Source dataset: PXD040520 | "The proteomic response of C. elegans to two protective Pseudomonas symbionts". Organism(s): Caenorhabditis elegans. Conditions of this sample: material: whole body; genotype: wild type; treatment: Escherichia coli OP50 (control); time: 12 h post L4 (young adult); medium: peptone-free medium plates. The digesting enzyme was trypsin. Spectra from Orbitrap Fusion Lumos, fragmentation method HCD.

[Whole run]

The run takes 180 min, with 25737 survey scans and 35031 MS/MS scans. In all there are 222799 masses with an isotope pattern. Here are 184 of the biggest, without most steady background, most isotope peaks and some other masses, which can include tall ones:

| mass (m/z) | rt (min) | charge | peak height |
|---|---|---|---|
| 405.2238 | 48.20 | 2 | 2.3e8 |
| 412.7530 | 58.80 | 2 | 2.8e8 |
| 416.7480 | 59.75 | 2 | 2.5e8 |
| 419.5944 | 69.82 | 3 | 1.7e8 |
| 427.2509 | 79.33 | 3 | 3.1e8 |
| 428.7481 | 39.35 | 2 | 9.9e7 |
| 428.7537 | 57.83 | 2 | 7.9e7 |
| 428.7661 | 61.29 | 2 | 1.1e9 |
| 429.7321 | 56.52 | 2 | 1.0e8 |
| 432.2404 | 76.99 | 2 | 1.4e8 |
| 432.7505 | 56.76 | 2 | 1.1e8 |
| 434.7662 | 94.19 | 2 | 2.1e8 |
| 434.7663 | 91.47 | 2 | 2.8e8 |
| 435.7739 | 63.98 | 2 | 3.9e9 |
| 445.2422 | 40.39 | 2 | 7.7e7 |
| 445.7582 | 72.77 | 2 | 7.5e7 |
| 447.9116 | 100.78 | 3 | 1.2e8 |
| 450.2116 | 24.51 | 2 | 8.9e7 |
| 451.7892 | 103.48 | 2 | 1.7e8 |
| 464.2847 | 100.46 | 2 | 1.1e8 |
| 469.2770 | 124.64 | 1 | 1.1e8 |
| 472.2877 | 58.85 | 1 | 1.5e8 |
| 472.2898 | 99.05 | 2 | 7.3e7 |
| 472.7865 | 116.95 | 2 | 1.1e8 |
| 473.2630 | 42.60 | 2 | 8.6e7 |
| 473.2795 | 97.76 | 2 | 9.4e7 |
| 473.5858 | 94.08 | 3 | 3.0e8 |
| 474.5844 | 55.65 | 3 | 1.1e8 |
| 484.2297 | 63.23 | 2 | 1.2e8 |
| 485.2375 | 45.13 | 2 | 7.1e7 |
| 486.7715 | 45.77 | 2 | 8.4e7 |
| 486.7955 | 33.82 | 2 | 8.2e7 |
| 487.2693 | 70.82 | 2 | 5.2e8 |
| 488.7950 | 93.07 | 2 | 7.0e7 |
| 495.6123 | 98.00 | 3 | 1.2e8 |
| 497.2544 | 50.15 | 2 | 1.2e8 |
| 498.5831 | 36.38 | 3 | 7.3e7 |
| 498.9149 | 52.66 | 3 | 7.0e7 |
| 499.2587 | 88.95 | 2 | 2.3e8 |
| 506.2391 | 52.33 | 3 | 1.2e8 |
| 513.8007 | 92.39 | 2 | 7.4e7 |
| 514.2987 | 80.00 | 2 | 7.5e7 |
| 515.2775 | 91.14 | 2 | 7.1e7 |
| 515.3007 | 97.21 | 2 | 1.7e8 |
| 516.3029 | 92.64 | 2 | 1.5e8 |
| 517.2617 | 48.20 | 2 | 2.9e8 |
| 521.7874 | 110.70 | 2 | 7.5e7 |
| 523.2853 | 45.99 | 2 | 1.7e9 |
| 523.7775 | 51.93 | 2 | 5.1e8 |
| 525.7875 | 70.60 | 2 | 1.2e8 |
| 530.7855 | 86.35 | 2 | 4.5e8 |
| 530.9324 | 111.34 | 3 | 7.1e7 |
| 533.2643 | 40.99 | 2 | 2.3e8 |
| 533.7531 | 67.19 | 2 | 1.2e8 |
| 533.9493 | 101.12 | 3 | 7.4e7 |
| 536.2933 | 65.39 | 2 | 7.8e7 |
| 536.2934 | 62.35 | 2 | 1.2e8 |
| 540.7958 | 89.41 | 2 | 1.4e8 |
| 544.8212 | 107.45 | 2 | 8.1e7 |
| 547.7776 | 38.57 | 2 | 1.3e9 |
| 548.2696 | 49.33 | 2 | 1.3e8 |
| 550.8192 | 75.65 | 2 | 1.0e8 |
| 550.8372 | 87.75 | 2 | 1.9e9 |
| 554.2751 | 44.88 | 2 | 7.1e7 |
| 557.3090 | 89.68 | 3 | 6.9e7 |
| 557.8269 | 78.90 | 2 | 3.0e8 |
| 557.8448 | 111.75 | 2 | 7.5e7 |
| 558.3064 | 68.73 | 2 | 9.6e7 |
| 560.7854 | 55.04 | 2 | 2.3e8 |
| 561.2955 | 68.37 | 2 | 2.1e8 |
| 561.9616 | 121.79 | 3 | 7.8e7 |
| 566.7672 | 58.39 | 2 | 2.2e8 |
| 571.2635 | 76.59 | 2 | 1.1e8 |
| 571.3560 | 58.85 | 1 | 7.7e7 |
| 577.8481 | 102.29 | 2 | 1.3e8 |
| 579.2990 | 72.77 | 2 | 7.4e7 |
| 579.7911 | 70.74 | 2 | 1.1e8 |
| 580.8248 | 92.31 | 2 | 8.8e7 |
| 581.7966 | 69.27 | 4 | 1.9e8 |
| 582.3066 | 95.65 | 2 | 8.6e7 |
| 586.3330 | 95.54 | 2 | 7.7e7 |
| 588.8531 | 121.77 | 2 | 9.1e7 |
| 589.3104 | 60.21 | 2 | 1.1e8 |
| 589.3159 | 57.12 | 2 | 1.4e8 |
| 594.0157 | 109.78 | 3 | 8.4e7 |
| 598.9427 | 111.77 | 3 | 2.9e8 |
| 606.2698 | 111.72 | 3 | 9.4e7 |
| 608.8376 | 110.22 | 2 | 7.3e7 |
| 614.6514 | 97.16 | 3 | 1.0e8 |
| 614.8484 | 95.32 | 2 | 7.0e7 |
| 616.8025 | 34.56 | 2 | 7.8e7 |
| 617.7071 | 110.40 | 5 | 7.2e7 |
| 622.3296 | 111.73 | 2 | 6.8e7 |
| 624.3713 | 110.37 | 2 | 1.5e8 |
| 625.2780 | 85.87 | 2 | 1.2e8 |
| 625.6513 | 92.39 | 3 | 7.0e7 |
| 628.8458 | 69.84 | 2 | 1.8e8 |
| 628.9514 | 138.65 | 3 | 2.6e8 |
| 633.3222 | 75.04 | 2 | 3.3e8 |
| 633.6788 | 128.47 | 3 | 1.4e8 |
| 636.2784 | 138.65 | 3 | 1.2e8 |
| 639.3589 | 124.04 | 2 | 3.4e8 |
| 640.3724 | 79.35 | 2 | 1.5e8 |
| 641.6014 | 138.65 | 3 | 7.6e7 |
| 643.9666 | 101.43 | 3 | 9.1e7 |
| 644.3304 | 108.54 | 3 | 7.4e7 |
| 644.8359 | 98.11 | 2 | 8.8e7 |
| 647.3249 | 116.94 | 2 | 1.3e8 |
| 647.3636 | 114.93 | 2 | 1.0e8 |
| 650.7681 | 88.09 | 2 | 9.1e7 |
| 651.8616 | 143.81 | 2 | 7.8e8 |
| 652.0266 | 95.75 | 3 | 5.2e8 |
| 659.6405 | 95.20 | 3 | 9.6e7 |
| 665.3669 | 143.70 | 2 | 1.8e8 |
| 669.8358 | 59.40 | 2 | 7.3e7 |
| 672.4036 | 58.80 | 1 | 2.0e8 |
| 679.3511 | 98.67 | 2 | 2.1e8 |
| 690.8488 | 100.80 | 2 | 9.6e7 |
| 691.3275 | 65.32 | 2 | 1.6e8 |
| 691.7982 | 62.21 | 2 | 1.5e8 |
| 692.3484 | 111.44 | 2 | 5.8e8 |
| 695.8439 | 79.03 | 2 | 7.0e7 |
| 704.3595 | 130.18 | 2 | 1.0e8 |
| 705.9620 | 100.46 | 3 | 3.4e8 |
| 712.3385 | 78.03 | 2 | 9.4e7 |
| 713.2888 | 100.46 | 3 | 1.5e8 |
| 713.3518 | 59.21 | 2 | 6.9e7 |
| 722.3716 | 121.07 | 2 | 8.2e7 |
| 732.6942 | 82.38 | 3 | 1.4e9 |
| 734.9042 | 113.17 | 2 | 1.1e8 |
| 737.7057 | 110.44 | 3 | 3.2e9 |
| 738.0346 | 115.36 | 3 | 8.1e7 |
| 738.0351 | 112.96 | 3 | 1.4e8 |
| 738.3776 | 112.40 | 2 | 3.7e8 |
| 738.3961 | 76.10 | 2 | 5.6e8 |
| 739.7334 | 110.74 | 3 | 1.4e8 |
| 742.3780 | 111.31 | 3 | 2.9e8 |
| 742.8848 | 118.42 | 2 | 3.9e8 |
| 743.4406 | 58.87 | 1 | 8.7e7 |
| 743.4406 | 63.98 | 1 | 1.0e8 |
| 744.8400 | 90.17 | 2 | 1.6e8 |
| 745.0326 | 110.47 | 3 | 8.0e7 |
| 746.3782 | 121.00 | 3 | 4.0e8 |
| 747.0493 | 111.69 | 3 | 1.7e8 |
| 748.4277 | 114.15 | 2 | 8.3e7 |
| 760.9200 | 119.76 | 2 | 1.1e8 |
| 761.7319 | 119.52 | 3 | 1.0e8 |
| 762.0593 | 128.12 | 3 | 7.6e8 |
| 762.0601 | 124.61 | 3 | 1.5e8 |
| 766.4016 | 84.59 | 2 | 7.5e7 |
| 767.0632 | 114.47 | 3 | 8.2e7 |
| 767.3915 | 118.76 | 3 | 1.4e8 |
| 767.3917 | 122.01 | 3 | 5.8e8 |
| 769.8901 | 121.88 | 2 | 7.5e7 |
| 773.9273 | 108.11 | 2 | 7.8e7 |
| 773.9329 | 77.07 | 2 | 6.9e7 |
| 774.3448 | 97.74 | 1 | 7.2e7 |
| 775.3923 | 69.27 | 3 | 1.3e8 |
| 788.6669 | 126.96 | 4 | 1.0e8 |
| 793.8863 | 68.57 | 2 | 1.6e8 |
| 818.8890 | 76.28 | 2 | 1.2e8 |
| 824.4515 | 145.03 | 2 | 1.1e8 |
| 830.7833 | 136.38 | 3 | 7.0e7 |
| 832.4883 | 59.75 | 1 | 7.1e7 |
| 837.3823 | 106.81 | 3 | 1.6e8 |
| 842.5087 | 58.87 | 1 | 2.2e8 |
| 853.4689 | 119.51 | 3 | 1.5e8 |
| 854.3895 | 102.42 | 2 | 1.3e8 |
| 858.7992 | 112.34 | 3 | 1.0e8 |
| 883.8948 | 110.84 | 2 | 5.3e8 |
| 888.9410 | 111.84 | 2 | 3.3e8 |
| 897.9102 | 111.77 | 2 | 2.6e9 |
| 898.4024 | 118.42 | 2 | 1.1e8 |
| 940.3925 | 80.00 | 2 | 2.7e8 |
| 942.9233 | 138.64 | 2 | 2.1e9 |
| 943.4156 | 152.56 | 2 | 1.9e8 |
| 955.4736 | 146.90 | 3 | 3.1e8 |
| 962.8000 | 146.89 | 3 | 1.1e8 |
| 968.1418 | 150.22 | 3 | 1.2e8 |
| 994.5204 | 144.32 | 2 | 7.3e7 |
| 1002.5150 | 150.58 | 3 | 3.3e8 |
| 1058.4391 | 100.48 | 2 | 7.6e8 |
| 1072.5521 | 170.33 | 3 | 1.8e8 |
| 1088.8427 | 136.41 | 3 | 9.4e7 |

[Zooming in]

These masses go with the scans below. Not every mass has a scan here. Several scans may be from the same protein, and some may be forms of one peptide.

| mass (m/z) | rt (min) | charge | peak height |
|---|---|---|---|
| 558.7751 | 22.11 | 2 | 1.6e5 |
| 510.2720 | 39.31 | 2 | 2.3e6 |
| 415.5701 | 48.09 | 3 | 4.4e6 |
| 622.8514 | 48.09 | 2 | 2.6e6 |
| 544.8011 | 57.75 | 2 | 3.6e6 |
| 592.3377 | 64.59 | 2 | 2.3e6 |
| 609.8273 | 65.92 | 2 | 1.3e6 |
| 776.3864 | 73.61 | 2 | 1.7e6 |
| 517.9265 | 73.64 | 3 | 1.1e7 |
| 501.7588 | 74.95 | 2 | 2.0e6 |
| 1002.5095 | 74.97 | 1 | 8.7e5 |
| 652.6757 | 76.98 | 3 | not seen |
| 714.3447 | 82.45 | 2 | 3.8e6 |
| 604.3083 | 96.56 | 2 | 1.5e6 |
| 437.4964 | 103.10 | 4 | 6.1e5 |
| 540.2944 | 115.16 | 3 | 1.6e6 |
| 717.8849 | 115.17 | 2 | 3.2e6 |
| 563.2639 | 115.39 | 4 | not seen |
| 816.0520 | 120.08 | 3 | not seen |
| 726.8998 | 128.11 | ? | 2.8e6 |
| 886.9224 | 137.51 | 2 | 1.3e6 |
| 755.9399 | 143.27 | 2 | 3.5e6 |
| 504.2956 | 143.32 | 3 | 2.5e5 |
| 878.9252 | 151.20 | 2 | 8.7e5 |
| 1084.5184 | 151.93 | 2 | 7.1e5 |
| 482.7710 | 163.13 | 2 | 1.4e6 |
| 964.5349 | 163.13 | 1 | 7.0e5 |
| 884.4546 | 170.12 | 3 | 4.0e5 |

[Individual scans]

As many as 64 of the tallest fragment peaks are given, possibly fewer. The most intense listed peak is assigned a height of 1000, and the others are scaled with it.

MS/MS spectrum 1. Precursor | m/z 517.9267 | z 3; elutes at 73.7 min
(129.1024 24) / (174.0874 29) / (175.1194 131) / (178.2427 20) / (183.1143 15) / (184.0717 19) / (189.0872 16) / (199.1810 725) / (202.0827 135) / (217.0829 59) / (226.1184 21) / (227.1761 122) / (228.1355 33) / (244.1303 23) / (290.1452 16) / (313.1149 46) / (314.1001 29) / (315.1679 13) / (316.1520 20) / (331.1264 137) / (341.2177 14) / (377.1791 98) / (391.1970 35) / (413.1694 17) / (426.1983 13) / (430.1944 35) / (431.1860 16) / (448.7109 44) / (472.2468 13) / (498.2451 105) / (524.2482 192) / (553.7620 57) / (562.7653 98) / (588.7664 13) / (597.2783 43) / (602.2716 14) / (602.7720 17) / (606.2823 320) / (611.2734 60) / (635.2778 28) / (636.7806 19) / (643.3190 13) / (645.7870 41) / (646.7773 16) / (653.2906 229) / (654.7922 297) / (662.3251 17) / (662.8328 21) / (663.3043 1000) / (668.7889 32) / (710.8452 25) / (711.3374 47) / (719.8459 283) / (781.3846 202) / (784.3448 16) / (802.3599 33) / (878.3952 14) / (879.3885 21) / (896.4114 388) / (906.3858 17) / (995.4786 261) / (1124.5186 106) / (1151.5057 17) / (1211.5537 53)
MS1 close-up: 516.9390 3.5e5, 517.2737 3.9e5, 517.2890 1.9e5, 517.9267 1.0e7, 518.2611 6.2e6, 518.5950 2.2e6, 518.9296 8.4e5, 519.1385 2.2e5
Peak labels: 663.3043 y11(2+), 199.1810 a2, 896.4114 y7, 606.2823 y10(2+), 654.7922 y11-NH3(2+), 719.8459 y12(2+), 995.4786 y8, 653.2906 y5, 781.3846 y6, 524.2482 y4, 331.1264 internal NSE, 202.0827 internal NS, 175.1194 y1, 227.1761 b2, 1124.5186 y9, 498.2451 y8(2+), 562.7653 y9(2+), 377.1791 y3, 217.0829 internal SE, 553.7620 y9-H2O(2+), 1211.5537 y10, 711.3374 y12-NH3(2+), 313.1149 internal NSE-H2O, 448.7109 y7(2+), 597.2783 y10-H2O(2+), 391.1970 y6(2+), 430.1944 internal NSEV, 228.1355 internal IN, 174.0874 internal NS-CO, 635.2778 y5-H2O, 710.8452 y12-H2O(2+), 244.1303 internal DK, 879.3885 y7-NH3, 316.1520 internal SEV, 184.0717 internal NS-H2O, 189.0872 internal SE-CO, 290.1452 y2, 341.2177 b3, 878.3952 y7-H2O, 315.1679 internal INS
Ranking:
- LINSEVDKEFSDR | confident, 99%
Source protein: ATP synthase F(0) complex subunit B2, mitochondrial (asb-2, Q19126)

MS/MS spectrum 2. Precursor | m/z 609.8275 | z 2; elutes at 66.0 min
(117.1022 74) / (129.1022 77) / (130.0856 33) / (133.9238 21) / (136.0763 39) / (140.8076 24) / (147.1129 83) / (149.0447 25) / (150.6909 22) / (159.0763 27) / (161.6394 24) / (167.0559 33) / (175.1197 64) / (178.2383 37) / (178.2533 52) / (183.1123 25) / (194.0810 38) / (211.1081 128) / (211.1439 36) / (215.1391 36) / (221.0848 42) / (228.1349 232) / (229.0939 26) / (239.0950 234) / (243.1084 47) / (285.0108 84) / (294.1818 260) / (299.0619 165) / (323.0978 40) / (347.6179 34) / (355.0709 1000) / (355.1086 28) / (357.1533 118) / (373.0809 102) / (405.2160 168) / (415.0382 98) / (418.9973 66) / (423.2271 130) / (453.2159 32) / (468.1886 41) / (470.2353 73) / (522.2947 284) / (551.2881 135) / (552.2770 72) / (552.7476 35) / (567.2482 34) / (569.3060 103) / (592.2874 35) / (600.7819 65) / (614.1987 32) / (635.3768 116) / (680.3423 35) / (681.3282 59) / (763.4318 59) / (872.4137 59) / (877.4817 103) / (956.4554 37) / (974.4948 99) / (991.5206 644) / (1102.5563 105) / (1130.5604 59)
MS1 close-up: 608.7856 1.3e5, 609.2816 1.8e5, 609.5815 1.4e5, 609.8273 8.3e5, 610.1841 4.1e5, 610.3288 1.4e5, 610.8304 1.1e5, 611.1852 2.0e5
Peak labels: 991.5206 y8, 522.2947 y4, 294.1818 y2, 228.1349 b2, 405.2160 y3-H2O, 551.2881 y9-H2O(2+), 423.2271 y3, 211.1081 b2-NH3, 357.1533 internal QNN, 635.3768 y5, 1102.5563 y9-NH3, 877.4817 y7, 974.4948 y8-NH3, 147.1129 y1, 129.1022 y1-H2O, 470.2353 internal NNQI, 763.4318 y6, 243.1084 internal QN, 680.3423 b6-NH3, 567.2482 b5-NH3, 130.0856 y1-NH3, 229.0939 internal NN
Ranking:
- VQNNQIVEFK | confident, 99%
Source protein: Uncharacterized integrin beta-like protein C05D9.3 (C05D9.3, Q9GYK2)

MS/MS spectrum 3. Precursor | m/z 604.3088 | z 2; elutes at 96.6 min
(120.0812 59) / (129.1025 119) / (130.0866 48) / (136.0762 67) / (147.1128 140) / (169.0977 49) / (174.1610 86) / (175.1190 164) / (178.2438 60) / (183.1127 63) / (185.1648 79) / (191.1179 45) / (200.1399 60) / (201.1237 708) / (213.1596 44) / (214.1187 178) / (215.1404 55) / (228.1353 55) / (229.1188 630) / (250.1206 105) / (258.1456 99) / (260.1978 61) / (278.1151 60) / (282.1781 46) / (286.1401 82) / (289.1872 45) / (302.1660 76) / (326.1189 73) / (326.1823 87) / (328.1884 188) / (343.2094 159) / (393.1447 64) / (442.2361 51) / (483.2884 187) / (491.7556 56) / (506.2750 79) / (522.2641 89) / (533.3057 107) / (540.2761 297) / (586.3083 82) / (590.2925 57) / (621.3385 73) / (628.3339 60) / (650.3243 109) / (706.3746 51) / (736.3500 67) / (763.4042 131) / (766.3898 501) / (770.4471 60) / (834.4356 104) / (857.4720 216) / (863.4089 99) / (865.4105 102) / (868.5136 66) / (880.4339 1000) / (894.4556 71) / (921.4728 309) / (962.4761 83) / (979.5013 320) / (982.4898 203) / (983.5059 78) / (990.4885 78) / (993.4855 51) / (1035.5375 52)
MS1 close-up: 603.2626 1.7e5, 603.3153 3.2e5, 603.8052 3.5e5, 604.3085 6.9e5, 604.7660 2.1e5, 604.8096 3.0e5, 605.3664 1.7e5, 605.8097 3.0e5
Peak labels: 880.4339 y7, 201.1237 a2, 229.1188 b2, 766.3898 y6, 979.5013 y8, 328.1884 b3, 214.1187 internal VN, 175.1190 y1, 343.2094 y3, 250.1206 internal NY-CO, 865.4105 b7, 863.4089 y7-NH3, 326.1823 y3-NH3, 506.2750 y4, 185.1648 internal LV-CO, 302.1660 y5(2+), 136.0762 Imm-Y, 278.1151 internal NY, 169.0977 internal PA, 213.1596 internal LV
Ranking:
- DLVNYPYPAR | confident, 99%
Source protein: ATP synthase F(0) complex subunit B2, mitochondrial (asb-2, Q19126)

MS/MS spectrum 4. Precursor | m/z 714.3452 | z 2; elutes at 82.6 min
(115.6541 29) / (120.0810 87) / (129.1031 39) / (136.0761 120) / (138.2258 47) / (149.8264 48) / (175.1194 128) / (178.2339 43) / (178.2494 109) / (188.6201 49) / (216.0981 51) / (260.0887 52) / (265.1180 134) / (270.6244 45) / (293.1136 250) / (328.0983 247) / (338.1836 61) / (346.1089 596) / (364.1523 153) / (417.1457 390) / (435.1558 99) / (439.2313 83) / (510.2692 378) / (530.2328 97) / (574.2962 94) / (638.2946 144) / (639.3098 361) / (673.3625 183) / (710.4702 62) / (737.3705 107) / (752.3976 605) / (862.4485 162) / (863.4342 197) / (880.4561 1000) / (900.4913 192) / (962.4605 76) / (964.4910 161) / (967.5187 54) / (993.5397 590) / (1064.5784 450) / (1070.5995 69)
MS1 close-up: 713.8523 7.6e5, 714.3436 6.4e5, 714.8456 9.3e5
Peak labels: 880.4561 y7, 752.3976 y6, 346.1089 b3-H2O, 993.5397 y8, 1064.5784 y9, 417.1457 b4-H2O, 510.2692 y4, 639.3098 y5, 863.4342 y7-NH3, 862.4485 y7-H2O, 265.1180 internal TY, 175.1194 y1, 136.0761 Imm-Y, 435.1558 b4, 530.2328 b5-H2O, 439.2313 y3, 338.1836 y2
Ranking:
- ESM[Oxidation]ALQLEATYR | confident, 99%
Source protein: ATP synthase F(0) complex subunit B2, mitochondrial (asb-2, Q19126)

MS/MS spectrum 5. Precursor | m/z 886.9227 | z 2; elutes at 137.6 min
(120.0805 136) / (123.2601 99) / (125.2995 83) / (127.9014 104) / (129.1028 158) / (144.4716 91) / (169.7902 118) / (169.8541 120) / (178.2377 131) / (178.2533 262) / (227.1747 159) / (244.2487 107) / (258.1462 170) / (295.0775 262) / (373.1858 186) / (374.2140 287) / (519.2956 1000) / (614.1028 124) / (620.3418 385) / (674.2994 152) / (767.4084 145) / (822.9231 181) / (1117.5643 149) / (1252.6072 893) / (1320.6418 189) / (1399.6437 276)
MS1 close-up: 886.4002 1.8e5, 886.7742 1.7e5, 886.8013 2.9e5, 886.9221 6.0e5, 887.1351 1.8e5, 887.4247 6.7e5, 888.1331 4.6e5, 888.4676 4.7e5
Peak labels: 519.2956 y4, 1252.6072 y10, 620.3418 y5, 374.2140 b3, 1399.6437 y11, 295.0775 internal M[Oxidation]M[Oxidation], 258.1462 y2-NH3, 227.1747 b2, 129.1028 y1-H2O, 767.4084 y6, 120.0805 Imm-F
Ranking:
- LLM[Oxidation]M[Oxidation]PDSWFTPFQK | probable, 90%
Source protein: ATP synthase F(0) complex subunit B2, mitochondrial (asb-2, Q19126)

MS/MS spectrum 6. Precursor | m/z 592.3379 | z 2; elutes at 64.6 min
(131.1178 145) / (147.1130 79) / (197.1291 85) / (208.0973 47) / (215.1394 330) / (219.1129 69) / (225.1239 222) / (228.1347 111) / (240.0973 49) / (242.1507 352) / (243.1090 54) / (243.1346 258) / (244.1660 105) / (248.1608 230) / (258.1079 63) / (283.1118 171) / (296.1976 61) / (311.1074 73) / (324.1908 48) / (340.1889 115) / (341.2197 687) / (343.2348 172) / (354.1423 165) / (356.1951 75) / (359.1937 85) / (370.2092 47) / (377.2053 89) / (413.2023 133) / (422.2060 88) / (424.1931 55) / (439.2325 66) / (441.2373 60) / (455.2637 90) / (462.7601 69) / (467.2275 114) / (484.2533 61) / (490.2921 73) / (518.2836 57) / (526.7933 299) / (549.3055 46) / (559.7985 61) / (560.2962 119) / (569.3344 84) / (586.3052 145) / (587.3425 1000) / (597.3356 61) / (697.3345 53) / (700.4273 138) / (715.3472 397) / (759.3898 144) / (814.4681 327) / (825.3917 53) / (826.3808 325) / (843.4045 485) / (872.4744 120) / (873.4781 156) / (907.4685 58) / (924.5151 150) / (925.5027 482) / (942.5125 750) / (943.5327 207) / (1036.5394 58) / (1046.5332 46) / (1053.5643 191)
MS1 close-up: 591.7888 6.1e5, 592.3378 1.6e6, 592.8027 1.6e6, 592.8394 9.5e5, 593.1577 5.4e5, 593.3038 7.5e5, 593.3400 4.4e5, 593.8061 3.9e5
Peak labels: 587.3425 y5, 925.5027 y8-NH3, 242.1507 b2, 814.4681 y7, 526.7933 y9-H2O(2+), 248.1608 y2, 225.1239 b2-NH3, 1053.5643 y9-NH3, 924.5151 y8-H2O, 700.4273 y6, 340.1889 internal PLE, 467.2275 b4-NH3, 228.1347 internal NL, 377.2053 y3, 359.1937 y3-H2O, 569.3344 y5-H2O, 147.1130 y1, 356.1951 internal QNL, 490.2921 y4, 462.7601 y8-H2O(2+), 597.3356 b5, 484.2533 b4, 441.2373 internal PLET, 243.1090 internal QN, 370.2092 b3
Ranking:
- IQQNLPLETK | confident, 99%
Source protein: Uncharacterized integrin beta-like protein C05D9.3 (C05D9.3, Q9GYK2)
Likely also present: ELVQEMNPPK, 2+, precursor 592.80. Ions: 243.1346 b2, 244.1660 y2, 341.2197 y3, 455.2637 y4, 586.3052 y5, 715.3472 y6, 843.4045 y7

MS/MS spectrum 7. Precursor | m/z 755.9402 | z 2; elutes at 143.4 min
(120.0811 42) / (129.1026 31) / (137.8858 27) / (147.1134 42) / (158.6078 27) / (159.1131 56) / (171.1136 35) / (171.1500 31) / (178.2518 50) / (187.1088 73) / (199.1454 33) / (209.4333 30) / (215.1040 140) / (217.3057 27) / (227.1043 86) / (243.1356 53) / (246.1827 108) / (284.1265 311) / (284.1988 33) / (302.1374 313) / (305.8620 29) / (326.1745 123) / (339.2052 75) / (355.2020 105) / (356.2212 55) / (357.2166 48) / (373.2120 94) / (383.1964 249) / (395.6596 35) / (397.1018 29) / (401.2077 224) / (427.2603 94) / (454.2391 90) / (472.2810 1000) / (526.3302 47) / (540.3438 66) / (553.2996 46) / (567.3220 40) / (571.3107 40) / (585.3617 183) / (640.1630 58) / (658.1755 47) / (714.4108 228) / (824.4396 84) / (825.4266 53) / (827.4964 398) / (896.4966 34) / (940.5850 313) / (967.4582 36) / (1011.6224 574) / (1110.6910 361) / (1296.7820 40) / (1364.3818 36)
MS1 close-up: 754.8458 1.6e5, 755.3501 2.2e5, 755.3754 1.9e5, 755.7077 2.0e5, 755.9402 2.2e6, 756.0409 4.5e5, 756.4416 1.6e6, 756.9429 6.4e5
Peak labels: 472.2810 y4, 1011.6224 y9, 827.4964 y7, 1110.6910 y10, 940.5850 y8, 302.1374 b3, 284.1265 b3-H2O, 383.1964 b4-H2O, 714.4108 y6, 401.2077 b4, 585.3617 y5, 215.1040 b2, 326.1745 internal PEV, 246.1827 y2, 427.2603 internal AILE, 373.2120 a4, 227.1043 internal PE, 187.1088 a2, 356.2212 internal ILE, 243.1356 internal LE, 357.2166 y3-H2O, 553.2996 b6-H2O, 147.1134 y1, 571.3107 b6, 1296.7820 y12, 171.1136 internal VA, 199.1454 internal VV, 284.1988 internal VAI, 129.1026 y1-H2O, 171.1500 internal VV-CO
Ranking:
- VDSVVAILEIPEVK | confident, 99%
Source protein: Eukaryotic translation initiation factor 3 subunit E (eif-3.E, O61820)

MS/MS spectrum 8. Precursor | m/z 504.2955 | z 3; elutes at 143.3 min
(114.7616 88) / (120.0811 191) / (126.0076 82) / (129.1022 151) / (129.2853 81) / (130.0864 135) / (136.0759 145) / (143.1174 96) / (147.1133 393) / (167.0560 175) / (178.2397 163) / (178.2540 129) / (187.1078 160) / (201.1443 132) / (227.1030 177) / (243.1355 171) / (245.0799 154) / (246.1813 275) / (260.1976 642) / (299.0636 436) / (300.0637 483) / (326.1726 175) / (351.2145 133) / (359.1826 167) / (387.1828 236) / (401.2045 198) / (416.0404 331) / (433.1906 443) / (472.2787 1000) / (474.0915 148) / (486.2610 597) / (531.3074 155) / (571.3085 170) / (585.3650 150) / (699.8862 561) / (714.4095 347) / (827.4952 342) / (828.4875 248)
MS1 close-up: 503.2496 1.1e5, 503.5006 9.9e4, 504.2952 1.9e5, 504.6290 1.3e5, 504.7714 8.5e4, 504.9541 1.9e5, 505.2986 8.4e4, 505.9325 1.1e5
The same neutral mass as scan 7, in a different charge state and at about the same time. Shared peaks include that scan's b4, b6, y1, y2, y4, y5, y6 and y7.
Peak labels: 472.2787 y4, 147.1133 y1, 714.4095 y6, 827.4952 y7, 246.1813 y2, 401.2045 b4, 326.1726 internal PEV, 571.3085 b6, 187.1078 a2, 129.1022 y1-H2O, 585.3650 y5, 130.0864 y1-NH3
Ranking:
- VDSVVAILEIPEVK | confident, 98%
Source protein: Eukaryotic translation initiation factor 3 subunit E (eif-3.E, O61820)

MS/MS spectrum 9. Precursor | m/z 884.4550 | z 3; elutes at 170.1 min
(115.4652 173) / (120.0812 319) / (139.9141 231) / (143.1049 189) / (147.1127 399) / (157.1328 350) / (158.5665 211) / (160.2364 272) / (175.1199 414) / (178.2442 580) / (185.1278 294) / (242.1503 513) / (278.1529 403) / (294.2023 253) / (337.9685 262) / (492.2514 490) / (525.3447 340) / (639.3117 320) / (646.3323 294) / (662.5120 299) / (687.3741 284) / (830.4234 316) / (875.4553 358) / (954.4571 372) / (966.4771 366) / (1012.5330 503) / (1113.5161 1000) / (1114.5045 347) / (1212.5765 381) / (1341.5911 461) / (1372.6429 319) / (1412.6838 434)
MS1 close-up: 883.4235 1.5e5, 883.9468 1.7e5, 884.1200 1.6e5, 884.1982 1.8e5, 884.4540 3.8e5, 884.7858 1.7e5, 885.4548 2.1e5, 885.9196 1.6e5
Peak labels: 1113.5161 y9, 242.1503 internal IQ, 1012.5330 b9, 492.2514 y4, 1341.5911 y11, 278.1529 y2, 147.1127 y1, 1212.5765 y10, 157.1328 a2, 525.3447 b5, 639.3117 y5, 120.0812 Imm-F, 185.1278 b2
Ranking:
- AIIQVQETELLAEVC[Carbamidomethyl]NTVFDVMK isolated at M+1 | probable, 90%
Source protein: Anamorsin homolog (T20B12.7, P41847)

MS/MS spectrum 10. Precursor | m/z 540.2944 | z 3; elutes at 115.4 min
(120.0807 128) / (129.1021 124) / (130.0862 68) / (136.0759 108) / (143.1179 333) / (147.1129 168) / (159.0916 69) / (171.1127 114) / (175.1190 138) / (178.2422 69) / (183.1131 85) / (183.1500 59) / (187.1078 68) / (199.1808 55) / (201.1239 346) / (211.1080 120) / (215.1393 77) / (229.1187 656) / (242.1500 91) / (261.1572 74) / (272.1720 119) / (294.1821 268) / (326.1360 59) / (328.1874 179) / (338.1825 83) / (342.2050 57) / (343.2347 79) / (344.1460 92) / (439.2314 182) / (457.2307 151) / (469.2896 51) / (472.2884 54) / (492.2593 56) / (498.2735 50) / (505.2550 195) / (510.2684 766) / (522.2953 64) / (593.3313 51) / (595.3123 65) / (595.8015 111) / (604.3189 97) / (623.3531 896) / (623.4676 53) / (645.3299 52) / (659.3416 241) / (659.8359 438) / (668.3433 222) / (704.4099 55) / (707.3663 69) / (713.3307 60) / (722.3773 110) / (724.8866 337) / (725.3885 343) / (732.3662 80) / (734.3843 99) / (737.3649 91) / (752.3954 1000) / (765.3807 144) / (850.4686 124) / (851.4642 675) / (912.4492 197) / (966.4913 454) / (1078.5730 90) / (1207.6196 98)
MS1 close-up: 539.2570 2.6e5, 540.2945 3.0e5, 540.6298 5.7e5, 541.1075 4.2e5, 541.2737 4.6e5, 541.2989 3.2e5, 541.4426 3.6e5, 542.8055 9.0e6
Peak labels: 659.8359 y11-NH3(2+), 725.3885 y12(2+) iso1, 724.8866 y12(2+), 143.1179 a2, 294.1821 y2, 659.3416 y11-H2O(2+), 668.3433 y11(2+), 147.1129 y1, 120.0807 Imm-F, 850.4686 y7, 129.1021 y1-H2O, 171.1127 b2, 595.8015 y10-NH3(2+), 722.3773 y6, 1207.6196 y10, 604.3189 y10(2+), 1078.5730 y9, 130.0862 y1-NH3, 595.3123 y10-H2O(2+), 522.2953 y4, 593.3313 y5
Ranking:
- GLIQEDLKEAVEFK | confident, 99%
Source protein: ATP synthase F(0) complex subunit B2, mitochondrial (asb-2, Q19126)

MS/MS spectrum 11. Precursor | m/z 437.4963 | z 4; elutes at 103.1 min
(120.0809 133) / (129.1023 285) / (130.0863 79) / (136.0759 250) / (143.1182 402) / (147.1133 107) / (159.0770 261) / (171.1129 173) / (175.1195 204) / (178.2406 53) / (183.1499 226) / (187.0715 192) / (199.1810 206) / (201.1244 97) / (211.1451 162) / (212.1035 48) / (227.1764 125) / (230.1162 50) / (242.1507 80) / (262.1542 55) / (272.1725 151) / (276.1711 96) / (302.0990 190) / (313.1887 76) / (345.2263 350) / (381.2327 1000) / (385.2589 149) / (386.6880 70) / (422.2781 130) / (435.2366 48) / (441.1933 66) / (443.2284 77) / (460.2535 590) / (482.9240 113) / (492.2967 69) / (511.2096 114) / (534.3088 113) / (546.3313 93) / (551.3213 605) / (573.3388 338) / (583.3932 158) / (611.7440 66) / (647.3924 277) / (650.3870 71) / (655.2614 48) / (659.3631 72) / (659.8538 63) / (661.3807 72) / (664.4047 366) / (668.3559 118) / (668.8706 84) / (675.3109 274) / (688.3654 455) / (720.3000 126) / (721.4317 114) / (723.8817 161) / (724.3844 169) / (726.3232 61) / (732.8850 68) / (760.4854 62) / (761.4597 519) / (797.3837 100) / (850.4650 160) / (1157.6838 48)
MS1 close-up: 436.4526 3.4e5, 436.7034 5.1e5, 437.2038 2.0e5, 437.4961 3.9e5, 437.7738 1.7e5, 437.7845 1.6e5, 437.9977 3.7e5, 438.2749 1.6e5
Compared with scan 10, this peptide measures about 128.09 Da heavier. Shared peaks include scan 10's b2 and y1. Moved by the same mass, divided by the ion's charge: that scan's y2 to 422.2781 (y3 here), y4 to 650.3870 (y5 here), y5 to 721.4317 (y6 here), y6 to 850.4650 (y7 here), y10(2+) to 668.3559 (y11(2+) here).
Peak labels: 551.3213 y4, 143.1182 a2, 129.1023 y1-H2O, 171.1129 b2, 724.3844 y12-NH3(2+) iso1, 723.8817 y12-NH3(2+), 850.4650 y7, 120.0809 Imm-F, 422.2781 y3, 668.3559 y11(2+), 721.4317 y6, 147.1133 y1, 546.3313 y9(2+), 130.0863 y1-NH3, 659.3631 y11-H2O(2+), 650.3870 y5, 659.8538 y11-NH3(2+)
Ranking:
- GLIQEDLKEAVEFKK | confident, 99%
Source protein: ATP synthase F(0) complex subunit B2, mitochondrial (asb-2, Q19126)

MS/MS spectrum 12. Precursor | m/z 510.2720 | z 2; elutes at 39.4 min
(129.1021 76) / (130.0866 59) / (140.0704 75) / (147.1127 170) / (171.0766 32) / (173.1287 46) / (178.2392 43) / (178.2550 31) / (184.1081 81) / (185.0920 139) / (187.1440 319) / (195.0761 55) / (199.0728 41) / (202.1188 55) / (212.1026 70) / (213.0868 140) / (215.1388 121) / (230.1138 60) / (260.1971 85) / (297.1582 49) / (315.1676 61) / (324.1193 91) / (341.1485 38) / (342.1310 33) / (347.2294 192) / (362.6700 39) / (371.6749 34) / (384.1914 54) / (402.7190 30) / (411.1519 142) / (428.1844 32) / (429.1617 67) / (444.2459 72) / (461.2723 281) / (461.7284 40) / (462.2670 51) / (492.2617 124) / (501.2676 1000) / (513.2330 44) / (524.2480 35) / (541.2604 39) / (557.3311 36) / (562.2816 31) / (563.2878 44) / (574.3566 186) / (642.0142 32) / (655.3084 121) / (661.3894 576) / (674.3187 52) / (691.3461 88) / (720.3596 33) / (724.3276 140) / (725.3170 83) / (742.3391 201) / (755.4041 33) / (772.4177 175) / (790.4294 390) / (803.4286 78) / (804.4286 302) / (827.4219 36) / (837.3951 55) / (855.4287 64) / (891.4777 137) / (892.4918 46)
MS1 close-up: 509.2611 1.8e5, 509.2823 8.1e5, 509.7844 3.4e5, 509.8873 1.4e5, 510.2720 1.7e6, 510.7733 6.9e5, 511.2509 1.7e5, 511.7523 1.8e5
Peak labels: 501.2676 precursor-H2O(2+), 661.3894 y6, 790.4294 y7, 461.2723 y4, 742.3391 b7-H2O, 347.2294 y3, 574.3566 y5, 772.4177 y7-H2O, 147.1127 y1, 213.0868 b2-NH3, 891.4777 y8, 655.3084 b6-H2O, 260.1971 y2, 129.1021 y1-H2O, 444.2459 y4-NH3, 212.1026 b2-H2O, 429.1617 b4-NH3, 855.4287 b8-H2O, 315.1676 internal SLN, 230.1138 b2, 130.0866 y1-NH3, 202.1188 a2, 297.1582 internal SLN-H2O, 541.2604 b5-H2O, 341.1485 b3-H2O, 557.3311 y5-NH3, 342.1310 b3-NH3
Ranking:
- QTESLNSIK | confident, 99%
Source protein: ATP synthase F(0) complex subunit B2, mitochondrial (asb-2, Q19126)

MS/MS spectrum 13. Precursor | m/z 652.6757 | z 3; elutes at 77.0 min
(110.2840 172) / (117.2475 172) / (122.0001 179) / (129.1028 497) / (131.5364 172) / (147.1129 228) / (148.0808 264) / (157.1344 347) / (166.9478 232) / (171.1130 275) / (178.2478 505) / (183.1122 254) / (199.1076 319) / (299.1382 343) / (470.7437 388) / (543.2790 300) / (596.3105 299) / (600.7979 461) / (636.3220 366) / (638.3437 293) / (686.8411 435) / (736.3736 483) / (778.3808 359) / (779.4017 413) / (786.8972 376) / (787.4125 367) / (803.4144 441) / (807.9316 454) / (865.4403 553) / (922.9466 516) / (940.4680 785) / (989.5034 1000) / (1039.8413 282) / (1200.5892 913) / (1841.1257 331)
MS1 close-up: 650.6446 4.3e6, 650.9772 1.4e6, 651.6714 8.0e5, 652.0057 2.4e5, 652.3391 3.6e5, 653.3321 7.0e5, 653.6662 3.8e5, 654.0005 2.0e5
Peak labels: none made
Ranking: not identified

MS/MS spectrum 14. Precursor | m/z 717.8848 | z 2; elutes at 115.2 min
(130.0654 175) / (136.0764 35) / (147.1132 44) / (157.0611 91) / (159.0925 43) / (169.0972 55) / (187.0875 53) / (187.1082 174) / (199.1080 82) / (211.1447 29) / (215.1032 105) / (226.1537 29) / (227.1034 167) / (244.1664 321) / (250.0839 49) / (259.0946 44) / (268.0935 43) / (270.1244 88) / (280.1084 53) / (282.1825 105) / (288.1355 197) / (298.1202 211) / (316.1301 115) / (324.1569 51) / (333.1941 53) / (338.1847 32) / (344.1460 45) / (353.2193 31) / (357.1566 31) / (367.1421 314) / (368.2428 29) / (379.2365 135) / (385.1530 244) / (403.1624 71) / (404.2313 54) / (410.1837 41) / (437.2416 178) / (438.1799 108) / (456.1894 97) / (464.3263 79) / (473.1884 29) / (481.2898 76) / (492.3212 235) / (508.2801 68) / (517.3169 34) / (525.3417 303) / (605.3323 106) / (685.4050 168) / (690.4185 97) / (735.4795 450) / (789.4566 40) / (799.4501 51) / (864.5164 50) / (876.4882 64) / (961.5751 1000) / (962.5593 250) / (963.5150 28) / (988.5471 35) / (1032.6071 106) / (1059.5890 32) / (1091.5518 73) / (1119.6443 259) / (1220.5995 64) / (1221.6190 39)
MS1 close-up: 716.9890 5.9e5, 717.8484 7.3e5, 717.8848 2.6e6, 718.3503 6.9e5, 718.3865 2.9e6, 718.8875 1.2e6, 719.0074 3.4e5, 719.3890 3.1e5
Peak labels: 961.5751 y9, 735.4795 y7, 244.1664 y2, 525.3417 y5, 1119.6443 y11, 385.1530 b3-H2O, 492.3212 internal PLPAI, 298.1202 b2-H2O, 288.1355 a2, 437.2416 internal PEPL, 227.1034 internal PE, 379.2365 internal PLPA, 316.1301 b2, 1032.6071 y10, 605.3323 internal PEPLPA, 282.1825 internal LPA, 456.1894 b4-H2O, 199.1080 internal PE-CO, 481.2898 y9(2+), 403.1624 b3, 169.0972 internal AP, 324.1569 internal PEP, 864.5164 y8, 147.1132 y1, 159.0925 Imm-W, 211.1447 internal PL, 226.1537 y2-H2O, 368.2428 y7(2+)
Ranking:
- EWSAPEPLPAIPK | confident, 99%
Source protein: ATP synthase F(0) complex subunit B2, mitochondrial (asb-2, Q19126)

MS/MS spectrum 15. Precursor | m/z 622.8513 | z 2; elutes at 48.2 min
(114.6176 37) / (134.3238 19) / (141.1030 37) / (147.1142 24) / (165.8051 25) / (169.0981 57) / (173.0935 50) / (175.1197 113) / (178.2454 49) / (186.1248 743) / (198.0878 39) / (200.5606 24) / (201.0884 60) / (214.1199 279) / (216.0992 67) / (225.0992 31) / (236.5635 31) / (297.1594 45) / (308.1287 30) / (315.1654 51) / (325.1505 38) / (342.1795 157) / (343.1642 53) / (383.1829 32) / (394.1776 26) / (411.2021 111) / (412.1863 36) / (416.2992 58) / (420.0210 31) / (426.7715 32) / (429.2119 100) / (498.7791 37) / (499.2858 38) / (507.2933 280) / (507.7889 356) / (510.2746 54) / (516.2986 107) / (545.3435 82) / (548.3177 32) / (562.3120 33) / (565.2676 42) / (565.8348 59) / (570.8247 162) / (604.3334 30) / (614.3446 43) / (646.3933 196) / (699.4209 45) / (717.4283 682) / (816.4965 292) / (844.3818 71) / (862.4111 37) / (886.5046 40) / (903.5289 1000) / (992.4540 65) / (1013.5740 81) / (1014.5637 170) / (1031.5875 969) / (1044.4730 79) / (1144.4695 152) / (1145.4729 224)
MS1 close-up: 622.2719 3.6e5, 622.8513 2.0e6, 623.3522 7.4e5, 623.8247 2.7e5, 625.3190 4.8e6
Peak labels: 903.5289 y8, 1031.5875 y9, 186.1248 a2, 717.4283 y6, 507.7889 y9-NH3(2+), 816.4965 y7, 507.2933 y9-H2O(2+), 214.1199 b2, 646.3933 y5, 1014.5637 y9-NH3, 342.1795 b3, 175.1197 y1, 411.2021 b4-H2O, 516.2986 y9(2+), 429.2119 b4, 545.3435 y4, 1013.5740 y9-H2O, 216.0992 internal QS, 565.8348 y10(2+), 416.2992 y3, 510.2746 b5-H2O, 315.1654 internal VQS, 173.0935 internal AT, 297.1594 internal VQS-H2O, 699.4209 y6-H2O, 614.3446 precursor-NH3(2+), 886.5046 y8-NH3, 198.0878 internal QS-H2O, 325.1505 b3-NH3, 412.1863 b4-NH3
Ranking:
- NVQSVATELKR | confident, 99%
Source protein: ATP synthase F(0) complex subunit B2, mitochondrial (asb-2, Q19126)

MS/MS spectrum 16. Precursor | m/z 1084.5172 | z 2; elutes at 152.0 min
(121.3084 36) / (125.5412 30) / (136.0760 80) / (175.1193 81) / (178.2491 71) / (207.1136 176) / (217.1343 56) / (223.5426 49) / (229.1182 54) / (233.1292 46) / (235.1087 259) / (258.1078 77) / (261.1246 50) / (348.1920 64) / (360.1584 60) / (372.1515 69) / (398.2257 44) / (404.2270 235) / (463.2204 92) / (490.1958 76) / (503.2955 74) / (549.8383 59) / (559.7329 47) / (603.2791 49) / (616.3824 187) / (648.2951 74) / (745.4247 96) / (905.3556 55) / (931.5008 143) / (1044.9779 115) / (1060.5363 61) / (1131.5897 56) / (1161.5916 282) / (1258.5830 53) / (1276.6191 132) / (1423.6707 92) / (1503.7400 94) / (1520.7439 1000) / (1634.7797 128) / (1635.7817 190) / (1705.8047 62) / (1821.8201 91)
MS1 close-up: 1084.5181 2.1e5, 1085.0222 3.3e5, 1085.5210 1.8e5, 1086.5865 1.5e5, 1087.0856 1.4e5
Peak labels: 1520.7439 y12, 1161.5916 y9, 235.1087 b2, 404.2270 y3, 1635.7817 y13 iso1, 616.3824 y5, 207.1136 a2, 931.5008 y7, 1276.6191 y10, 1634.7797 y13, 745.4247 y6, 463.2204 b4, 1423.6707 y11, 175.1193 y1, 136.0760 Imm-Y, 648.2951 b6, 503.2955 y4, 348.1920 b3, 1705.8047 y14, 1060.5363 y8, 360.1584 internal PFD, 229.1182 internal ID
Ranking:
- AYIDANPFDTEWELVTQR | confident, 99%
Source protein: Eukaryotic translation initiation factor 3 subunit E (eif-3.E, O61820)

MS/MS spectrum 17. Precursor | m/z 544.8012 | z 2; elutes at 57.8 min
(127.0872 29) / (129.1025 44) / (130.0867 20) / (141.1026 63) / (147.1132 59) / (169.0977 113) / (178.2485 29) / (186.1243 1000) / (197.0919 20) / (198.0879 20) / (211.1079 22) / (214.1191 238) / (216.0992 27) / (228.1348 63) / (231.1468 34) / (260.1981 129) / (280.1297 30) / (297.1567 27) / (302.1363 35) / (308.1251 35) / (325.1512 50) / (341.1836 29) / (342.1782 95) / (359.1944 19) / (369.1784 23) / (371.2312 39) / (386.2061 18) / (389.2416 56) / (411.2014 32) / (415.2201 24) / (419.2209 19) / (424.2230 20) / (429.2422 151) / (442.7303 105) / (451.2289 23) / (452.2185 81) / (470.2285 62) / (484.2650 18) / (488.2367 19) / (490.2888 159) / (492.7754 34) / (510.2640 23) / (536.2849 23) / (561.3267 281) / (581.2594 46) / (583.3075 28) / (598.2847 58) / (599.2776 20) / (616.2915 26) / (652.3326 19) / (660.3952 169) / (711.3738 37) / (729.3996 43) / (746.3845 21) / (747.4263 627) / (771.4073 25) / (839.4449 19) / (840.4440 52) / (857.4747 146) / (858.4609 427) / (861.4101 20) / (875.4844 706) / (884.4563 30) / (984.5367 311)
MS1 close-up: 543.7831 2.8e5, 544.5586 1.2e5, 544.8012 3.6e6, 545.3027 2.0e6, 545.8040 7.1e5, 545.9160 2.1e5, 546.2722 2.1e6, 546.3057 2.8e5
Compared with scan 15, this peptide measures about 156.10 Da lighter. The peaks in common include that scan's b2 and b3. Shifted by that mass: that scan's y3 to 260.1981 (y2 here), y4 to 389.2416 (y3 here), y5 to 490.2888 (y4 here), y6 to 561.3267 (y5 here), y7 to 660.3952 (y6 here).
Peak labels: 186.1243 a2, 875.4844 y8, 747.4263 y7, 858.4609 y8-NH3, 561.3267 y5, 214.1191 b2, 660.3952 y6, 490.2888 y4, 429.2422 y8-H2O(2+), 857.4747 y8-H2O, 260.1981 y2, 342.1782 b3, 228.1348 internal VQ, 147.1132 y1, 389.2416 y3, 325.1512 b3-NH3, 129.1025 y1-H2O, 371.2312 y3-H2O, 302.1363 internal ATE, 411.2014 b4-H2O, 216.0992 internal QS, 415.2201 internal ATEL, 536.2849 precursor-NH3(2+), 510.2640 b5-H2O, 198.0879 internal QS-H2O, 130.0867 y1-NH3, 197.0919 b2-NH3, 359.1944 internal SVAT, 386.2061 internal QSVA
Ranking:
- NVQSVATELK | confident, 99%
Source protein: ATP synthase F(0) complex subunit B2, mitochondrial (asb-2, Q19126)

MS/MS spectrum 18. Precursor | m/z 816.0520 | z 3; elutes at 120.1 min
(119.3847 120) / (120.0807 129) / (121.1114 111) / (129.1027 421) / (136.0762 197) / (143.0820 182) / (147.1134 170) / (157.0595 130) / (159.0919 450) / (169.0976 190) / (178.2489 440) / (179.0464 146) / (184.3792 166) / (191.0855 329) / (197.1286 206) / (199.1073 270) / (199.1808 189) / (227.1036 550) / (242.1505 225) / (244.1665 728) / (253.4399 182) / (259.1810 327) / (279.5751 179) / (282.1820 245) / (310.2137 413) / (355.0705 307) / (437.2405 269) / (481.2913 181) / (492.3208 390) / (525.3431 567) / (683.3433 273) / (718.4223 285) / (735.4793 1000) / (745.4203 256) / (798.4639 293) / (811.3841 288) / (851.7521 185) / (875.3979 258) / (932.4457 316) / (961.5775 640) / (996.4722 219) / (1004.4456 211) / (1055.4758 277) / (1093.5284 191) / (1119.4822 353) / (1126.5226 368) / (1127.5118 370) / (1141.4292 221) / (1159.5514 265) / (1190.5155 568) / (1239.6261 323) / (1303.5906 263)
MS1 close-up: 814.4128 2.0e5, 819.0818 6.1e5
Against scan 14, this peptide measures about 1011.38 Da heavier. Recurring here: that scan's y1, y2, y5, y7, y9 and y9(2+).
Peak labels: 735.4793 y7, 244.1665 y2, 961.5775 y9, 525.3431 y5, 159.0919 Imm-W, 129.1027 y1-H2O, 492.3208 internal PLPAI, 191.0855 a2, 437.2405 internal PEPL, 282.1820 internal LPA, 1141.4292 b9, 481.2913 y9(2+), 147.1134 y1, 120.0807 Imm-F
Ranking:
- SMFEDC[Carbamidomethyl]NKEWSAPEPLPAIPK | probable, 90%
Source protein: ATP synthase F(0) complex subunit B2, mitochondrial (asb-2, Q19126)

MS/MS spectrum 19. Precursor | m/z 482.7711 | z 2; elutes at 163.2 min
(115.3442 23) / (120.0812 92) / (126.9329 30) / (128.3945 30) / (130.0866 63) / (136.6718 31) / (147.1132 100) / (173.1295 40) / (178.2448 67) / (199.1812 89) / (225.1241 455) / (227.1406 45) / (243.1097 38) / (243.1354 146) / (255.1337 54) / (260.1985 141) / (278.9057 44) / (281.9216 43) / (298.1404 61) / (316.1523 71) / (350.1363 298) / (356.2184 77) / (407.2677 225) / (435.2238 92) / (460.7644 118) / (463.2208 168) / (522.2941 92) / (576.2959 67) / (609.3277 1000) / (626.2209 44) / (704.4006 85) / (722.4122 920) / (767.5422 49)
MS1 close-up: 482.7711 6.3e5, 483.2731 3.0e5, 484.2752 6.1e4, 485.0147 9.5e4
Peak labels: 609.3277 y5, 722.4122 y6, 225.1241 b2-H2O, 350.1363 internal SDF, 407.2677 y3, 463.2208 internal LSDF, 243.1354 b2, 260.1985 y2, 147.1132 y1, 120.0812 Imm-F, 522.2941 y4, 704.4006 y6-H2O, 356.2184 b3, 316.1523 internal LSD, 130.0866 y1-NH3, 298.1404 internal LSD-H2O
Ranking:
- [Acetyl]-SILSDFLK | confident, 99%
Source protein: Anamorsin homolog (T20B12.7, P41847)

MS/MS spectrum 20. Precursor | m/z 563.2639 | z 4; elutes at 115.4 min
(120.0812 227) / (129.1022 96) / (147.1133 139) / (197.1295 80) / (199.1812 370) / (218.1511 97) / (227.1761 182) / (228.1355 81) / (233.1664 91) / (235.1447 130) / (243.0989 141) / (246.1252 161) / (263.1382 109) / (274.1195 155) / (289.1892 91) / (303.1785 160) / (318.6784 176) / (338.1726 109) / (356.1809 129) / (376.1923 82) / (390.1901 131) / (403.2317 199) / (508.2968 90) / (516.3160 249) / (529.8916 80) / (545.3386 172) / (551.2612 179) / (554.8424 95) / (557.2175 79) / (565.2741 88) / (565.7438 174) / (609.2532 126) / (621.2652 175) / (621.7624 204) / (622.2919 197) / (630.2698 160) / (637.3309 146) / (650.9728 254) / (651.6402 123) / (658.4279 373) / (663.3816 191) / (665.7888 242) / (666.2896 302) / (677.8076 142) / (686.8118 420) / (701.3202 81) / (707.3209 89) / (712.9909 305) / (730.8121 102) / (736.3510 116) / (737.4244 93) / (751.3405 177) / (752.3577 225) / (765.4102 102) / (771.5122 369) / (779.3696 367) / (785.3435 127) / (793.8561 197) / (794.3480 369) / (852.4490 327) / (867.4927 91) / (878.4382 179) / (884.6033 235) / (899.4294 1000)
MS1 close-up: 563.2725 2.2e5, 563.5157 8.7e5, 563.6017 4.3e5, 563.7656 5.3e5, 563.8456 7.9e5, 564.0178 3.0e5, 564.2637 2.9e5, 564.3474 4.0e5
Peak labels: none made
Ranking: unassigned

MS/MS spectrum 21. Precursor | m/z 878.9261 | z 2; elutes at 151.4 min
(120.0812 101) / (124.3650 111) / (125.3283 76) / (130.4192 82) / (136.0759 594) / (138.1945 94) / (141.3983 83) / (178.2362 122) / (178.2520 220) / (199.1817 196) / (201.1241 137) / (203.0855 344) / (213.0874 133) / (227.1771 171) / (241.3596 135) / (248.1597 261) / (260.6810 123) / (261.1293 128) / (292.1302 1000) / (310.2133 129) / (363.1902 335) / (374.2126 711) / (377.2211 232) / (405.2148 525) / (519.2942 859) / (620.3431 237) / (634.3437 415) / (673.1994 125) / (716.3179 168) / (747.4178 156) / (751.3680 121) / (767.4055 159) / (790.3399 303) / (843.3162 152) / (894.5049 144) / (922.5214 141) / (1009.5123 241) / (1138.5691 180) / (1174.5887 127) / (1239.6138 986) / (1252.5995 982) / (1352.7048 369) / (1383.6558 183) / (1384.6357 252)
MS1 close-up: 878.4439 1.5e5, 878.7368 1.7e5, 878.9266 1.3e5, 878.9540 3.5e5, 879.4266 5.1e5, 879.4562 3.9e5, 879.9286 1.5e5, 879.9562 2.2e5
Compared with scan 5, the neutral mass is about 15.99 Da lighter. Shared peaks include scan 5's b2, b3, y4, y5, y6 and y10. Moved by the same mass: that scan's y11 to 1383.6558.
Peak labels: 1252.5995 y10, 519.2942 y4, 374.2126 b3, 405.2148 y3-NH3, 620.3431 y5, 199.1817 a2, 1383.6558 y11, 227.1771 b2, 767.4055 y6, 310.2133 b3-CH4SO, 120.0812 Imm-F
Ranking:
- LLM[Oxidation]MPDSWFTPFQK | probable, 90%
Source protein: ATP synthase F(0) complex subunit B2, mitochondrial (asb-2, Q19126)
Likely also present: GAYLITEDFLSAIDTK, 2+, precursor 878.95. Ions: 248.1597 y2, 292.1302 b3, 363.1902 y3, 634.3437 y6, 1138.5691 y10, 1239.6138 y11, 1352.7048 y12

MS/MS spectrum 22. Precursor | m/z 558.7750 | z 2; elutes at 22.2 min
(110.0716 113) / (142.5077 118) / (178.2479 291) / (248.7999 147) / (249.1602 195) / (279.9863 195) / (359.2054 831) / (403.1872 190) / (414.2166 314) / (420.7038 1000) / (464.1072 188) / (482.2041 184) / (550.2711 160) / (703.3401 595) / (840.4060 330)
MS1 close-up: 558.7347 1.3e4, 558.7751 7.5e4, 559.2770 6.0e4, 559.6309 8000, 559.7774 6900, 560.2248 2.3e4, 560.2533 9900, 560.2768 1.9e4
Peak labels: 420.7038 y7(2+), 359.2054 y3, 703.3401 y6, 840.4060 y7, 414.2166 b3, 249.1602 a2, 482.2041 internal HQTD, 110.0716 Imm-H
Ranking:
- YLHQTDPSR | probable, 90%
Source protein: Uncharacterized integrin beta-like protein C05D9.3 (C05D9.3, Q9GYK2)

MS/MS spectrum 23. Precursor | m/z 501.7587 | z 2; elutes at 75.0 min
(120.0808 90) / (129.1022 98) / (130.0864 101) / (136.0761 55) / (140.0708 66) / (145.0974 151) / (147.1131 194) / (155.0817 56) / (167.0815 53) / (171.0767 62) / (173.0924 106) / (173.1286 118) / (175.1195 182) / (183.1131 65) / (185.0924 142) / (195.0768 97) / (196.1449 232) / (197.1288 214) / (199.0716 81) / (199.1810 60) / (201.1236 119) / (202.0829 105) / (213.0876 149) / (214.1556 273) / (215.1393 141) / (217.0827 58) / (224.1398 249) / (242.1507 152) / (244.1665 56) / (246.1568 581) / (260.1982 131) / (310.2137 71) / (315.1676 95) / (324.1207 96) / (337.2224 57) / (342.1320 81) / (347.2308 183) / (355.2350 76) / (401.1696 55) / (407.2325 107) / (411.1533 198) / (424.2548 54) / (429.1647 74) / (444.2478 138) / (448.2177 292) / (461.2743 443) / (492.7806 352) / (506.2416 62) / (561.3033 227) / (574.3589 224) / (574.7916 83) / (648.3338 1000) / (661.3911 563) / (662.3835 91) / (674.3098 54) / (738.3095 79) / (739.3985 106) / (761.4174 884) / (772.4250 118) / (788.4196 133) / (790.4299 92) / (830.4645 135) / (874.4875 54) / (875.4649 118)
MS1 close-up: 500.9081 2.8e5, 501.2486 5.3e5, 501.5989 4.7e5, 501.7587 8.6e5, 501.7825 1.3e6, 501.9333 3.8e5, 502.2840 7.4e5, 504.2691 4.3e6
Compared with scan 12, the neutral mass is about 17.03 Da lighter. Shared peaks include that scan's y1, y2, y3, y4, y5, y6 and y7. Moved by the same mass: that scan's b2 to 213.0876.
Peak labels: 661.3911 y6, 461.2743 y4, 574.3589 y5, 411.1533 b4-H2O, 147.1131 y1, 347.2308 y3, 213.0876 b2, 185.0924 a2, 444.2478 y4-NH3, 260.1982 y2, 772.4250 y7-H2O, 130.0864 y1-NH3, 129.1022 y1-H2O, 195.0768 b2-H2O, 324.1207 b3-H2O, 315.1676 internal SLN, 790.4299 y7, 342.1320 b3, 429.1647 b4, 401.1696 a4
Ranking:
- [Gln->pyro-Glu]-QTESLNSIK | confident, 99%
Source protein: ATP synthase F(0) complex subunit B2, mitochondrial (asb-2, Q19126)

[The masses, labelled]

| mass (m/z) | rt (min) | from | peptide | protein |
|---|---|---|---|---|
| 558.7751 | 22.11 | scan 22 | YLHQTDPSR | C05D9.3 |
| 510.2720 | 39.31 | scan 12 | QTESLNSIK | asb-2 |
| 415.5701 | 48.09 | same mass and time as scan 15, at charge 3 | NVQSVATELKR | asb-2 |
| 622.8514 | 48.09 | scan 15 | NVQSVATELKR | asb-2 |
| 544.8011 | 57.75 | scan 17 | NVQSVATELK | asb-2 |
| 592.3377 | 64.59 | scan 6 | IQQNLPLETK | C05D9.3 |
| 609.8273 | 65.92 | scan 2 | VQNNQIVEFK | C05D9.3 |
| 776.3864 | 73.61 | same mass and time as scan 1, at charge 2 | LINSEVDKEFSDR | asb-2 |
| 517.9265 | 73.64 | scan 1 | LINSEVDKEFSDR | asb-2 |
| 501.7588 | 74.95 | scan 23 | [Gln->pyro-Glu]-QTESLNSIK | asb-2 |
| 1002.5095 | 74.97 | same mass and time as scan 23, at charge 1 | [Gln->pyro-Glu]-QTESLNSIK | asb-2 |
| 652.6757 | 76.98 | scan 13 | unknown | - |
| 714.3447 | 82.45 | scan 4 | ESM[Oxidation]ALQLEATYR | asb-2 |
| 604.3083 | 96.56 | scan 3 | DLVNYPYPAR | asb-2 |
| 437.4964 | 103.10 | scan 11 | GLIQEDLKEAVEFKK | asb-2 |
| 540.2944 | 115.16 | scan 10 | GLIQEDLKEAVEFK | asb-2 |
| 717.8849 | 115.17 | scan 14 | EWSAPEPLPAIPK | asb-2 |
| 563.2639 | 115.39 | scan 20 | unknown | - |
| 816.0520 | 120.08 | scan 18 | SMFEDC[Carbamidomethyl]NKEWSAPEPLPAIPK | asb-2 |
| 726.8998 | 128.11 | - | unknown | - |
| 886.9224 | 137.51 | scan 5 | LLM[Oxidation]M[Oxidation]PDSWFTPFQK | asb-2 |
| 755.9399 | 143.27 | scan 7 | VDSVVAILEIPEVK | eif-3.E |
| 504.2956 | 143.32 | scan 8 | VDSVVAILEIPEVK | eif-3.E |
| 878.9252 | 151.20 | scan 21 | LLM[Oxidation]MPDSWFTPFQK | asb-2 |
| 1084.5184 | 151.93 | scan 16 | AYIDANPFDTEWELVTQR | eif-3.E |
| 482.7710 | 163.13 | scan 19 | [Acetyl]-SILSDFLK | T20B12.7 |
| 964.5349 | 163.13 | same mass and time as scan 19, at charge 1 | [Acetyl]-SILSDFLK | T20B12.7 |
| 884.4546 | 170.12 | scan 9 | AIIQVQETELLAEVC[Carbamidomethyl]NTVFDVMK isolated at M+1 | T20B12.7 |

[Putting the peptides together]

- Scans 1, 3, 4, 5, 10, 11, 12, 14, 15, 17, 18, 21 and 23: 11 peptides of ATP synthase F(0) complex subunit B2, mitochondrial (asb-2, Q19126). These scans cover residues 62-82, 91-100, 109-122, 190-204, 209-217, 226-237, 239-249 and 272-284 of its 305 residues.
- Scans 2, 6 and 22: 3 peptides of Uncharacterized integrin beta-like protein C05D9.3 (C05D9.3, Q9GYK2). These scans cover residues 83-92, 123-131 and 171-180 of its 423 residues.
- Scans 7, 8 and 16: 2 peptides of Eukaryotic translation initiation factor 3 subunit E (eif-3.E, O61820). These scans cover residues 85-98 and 194-211 of its 432 residues.
- Scans 9 and 19: 2 peptides of Anamorsin homolog (T20B12.7, P41847). These scans cover residues 2-9 and 57-79 of its 238 residues.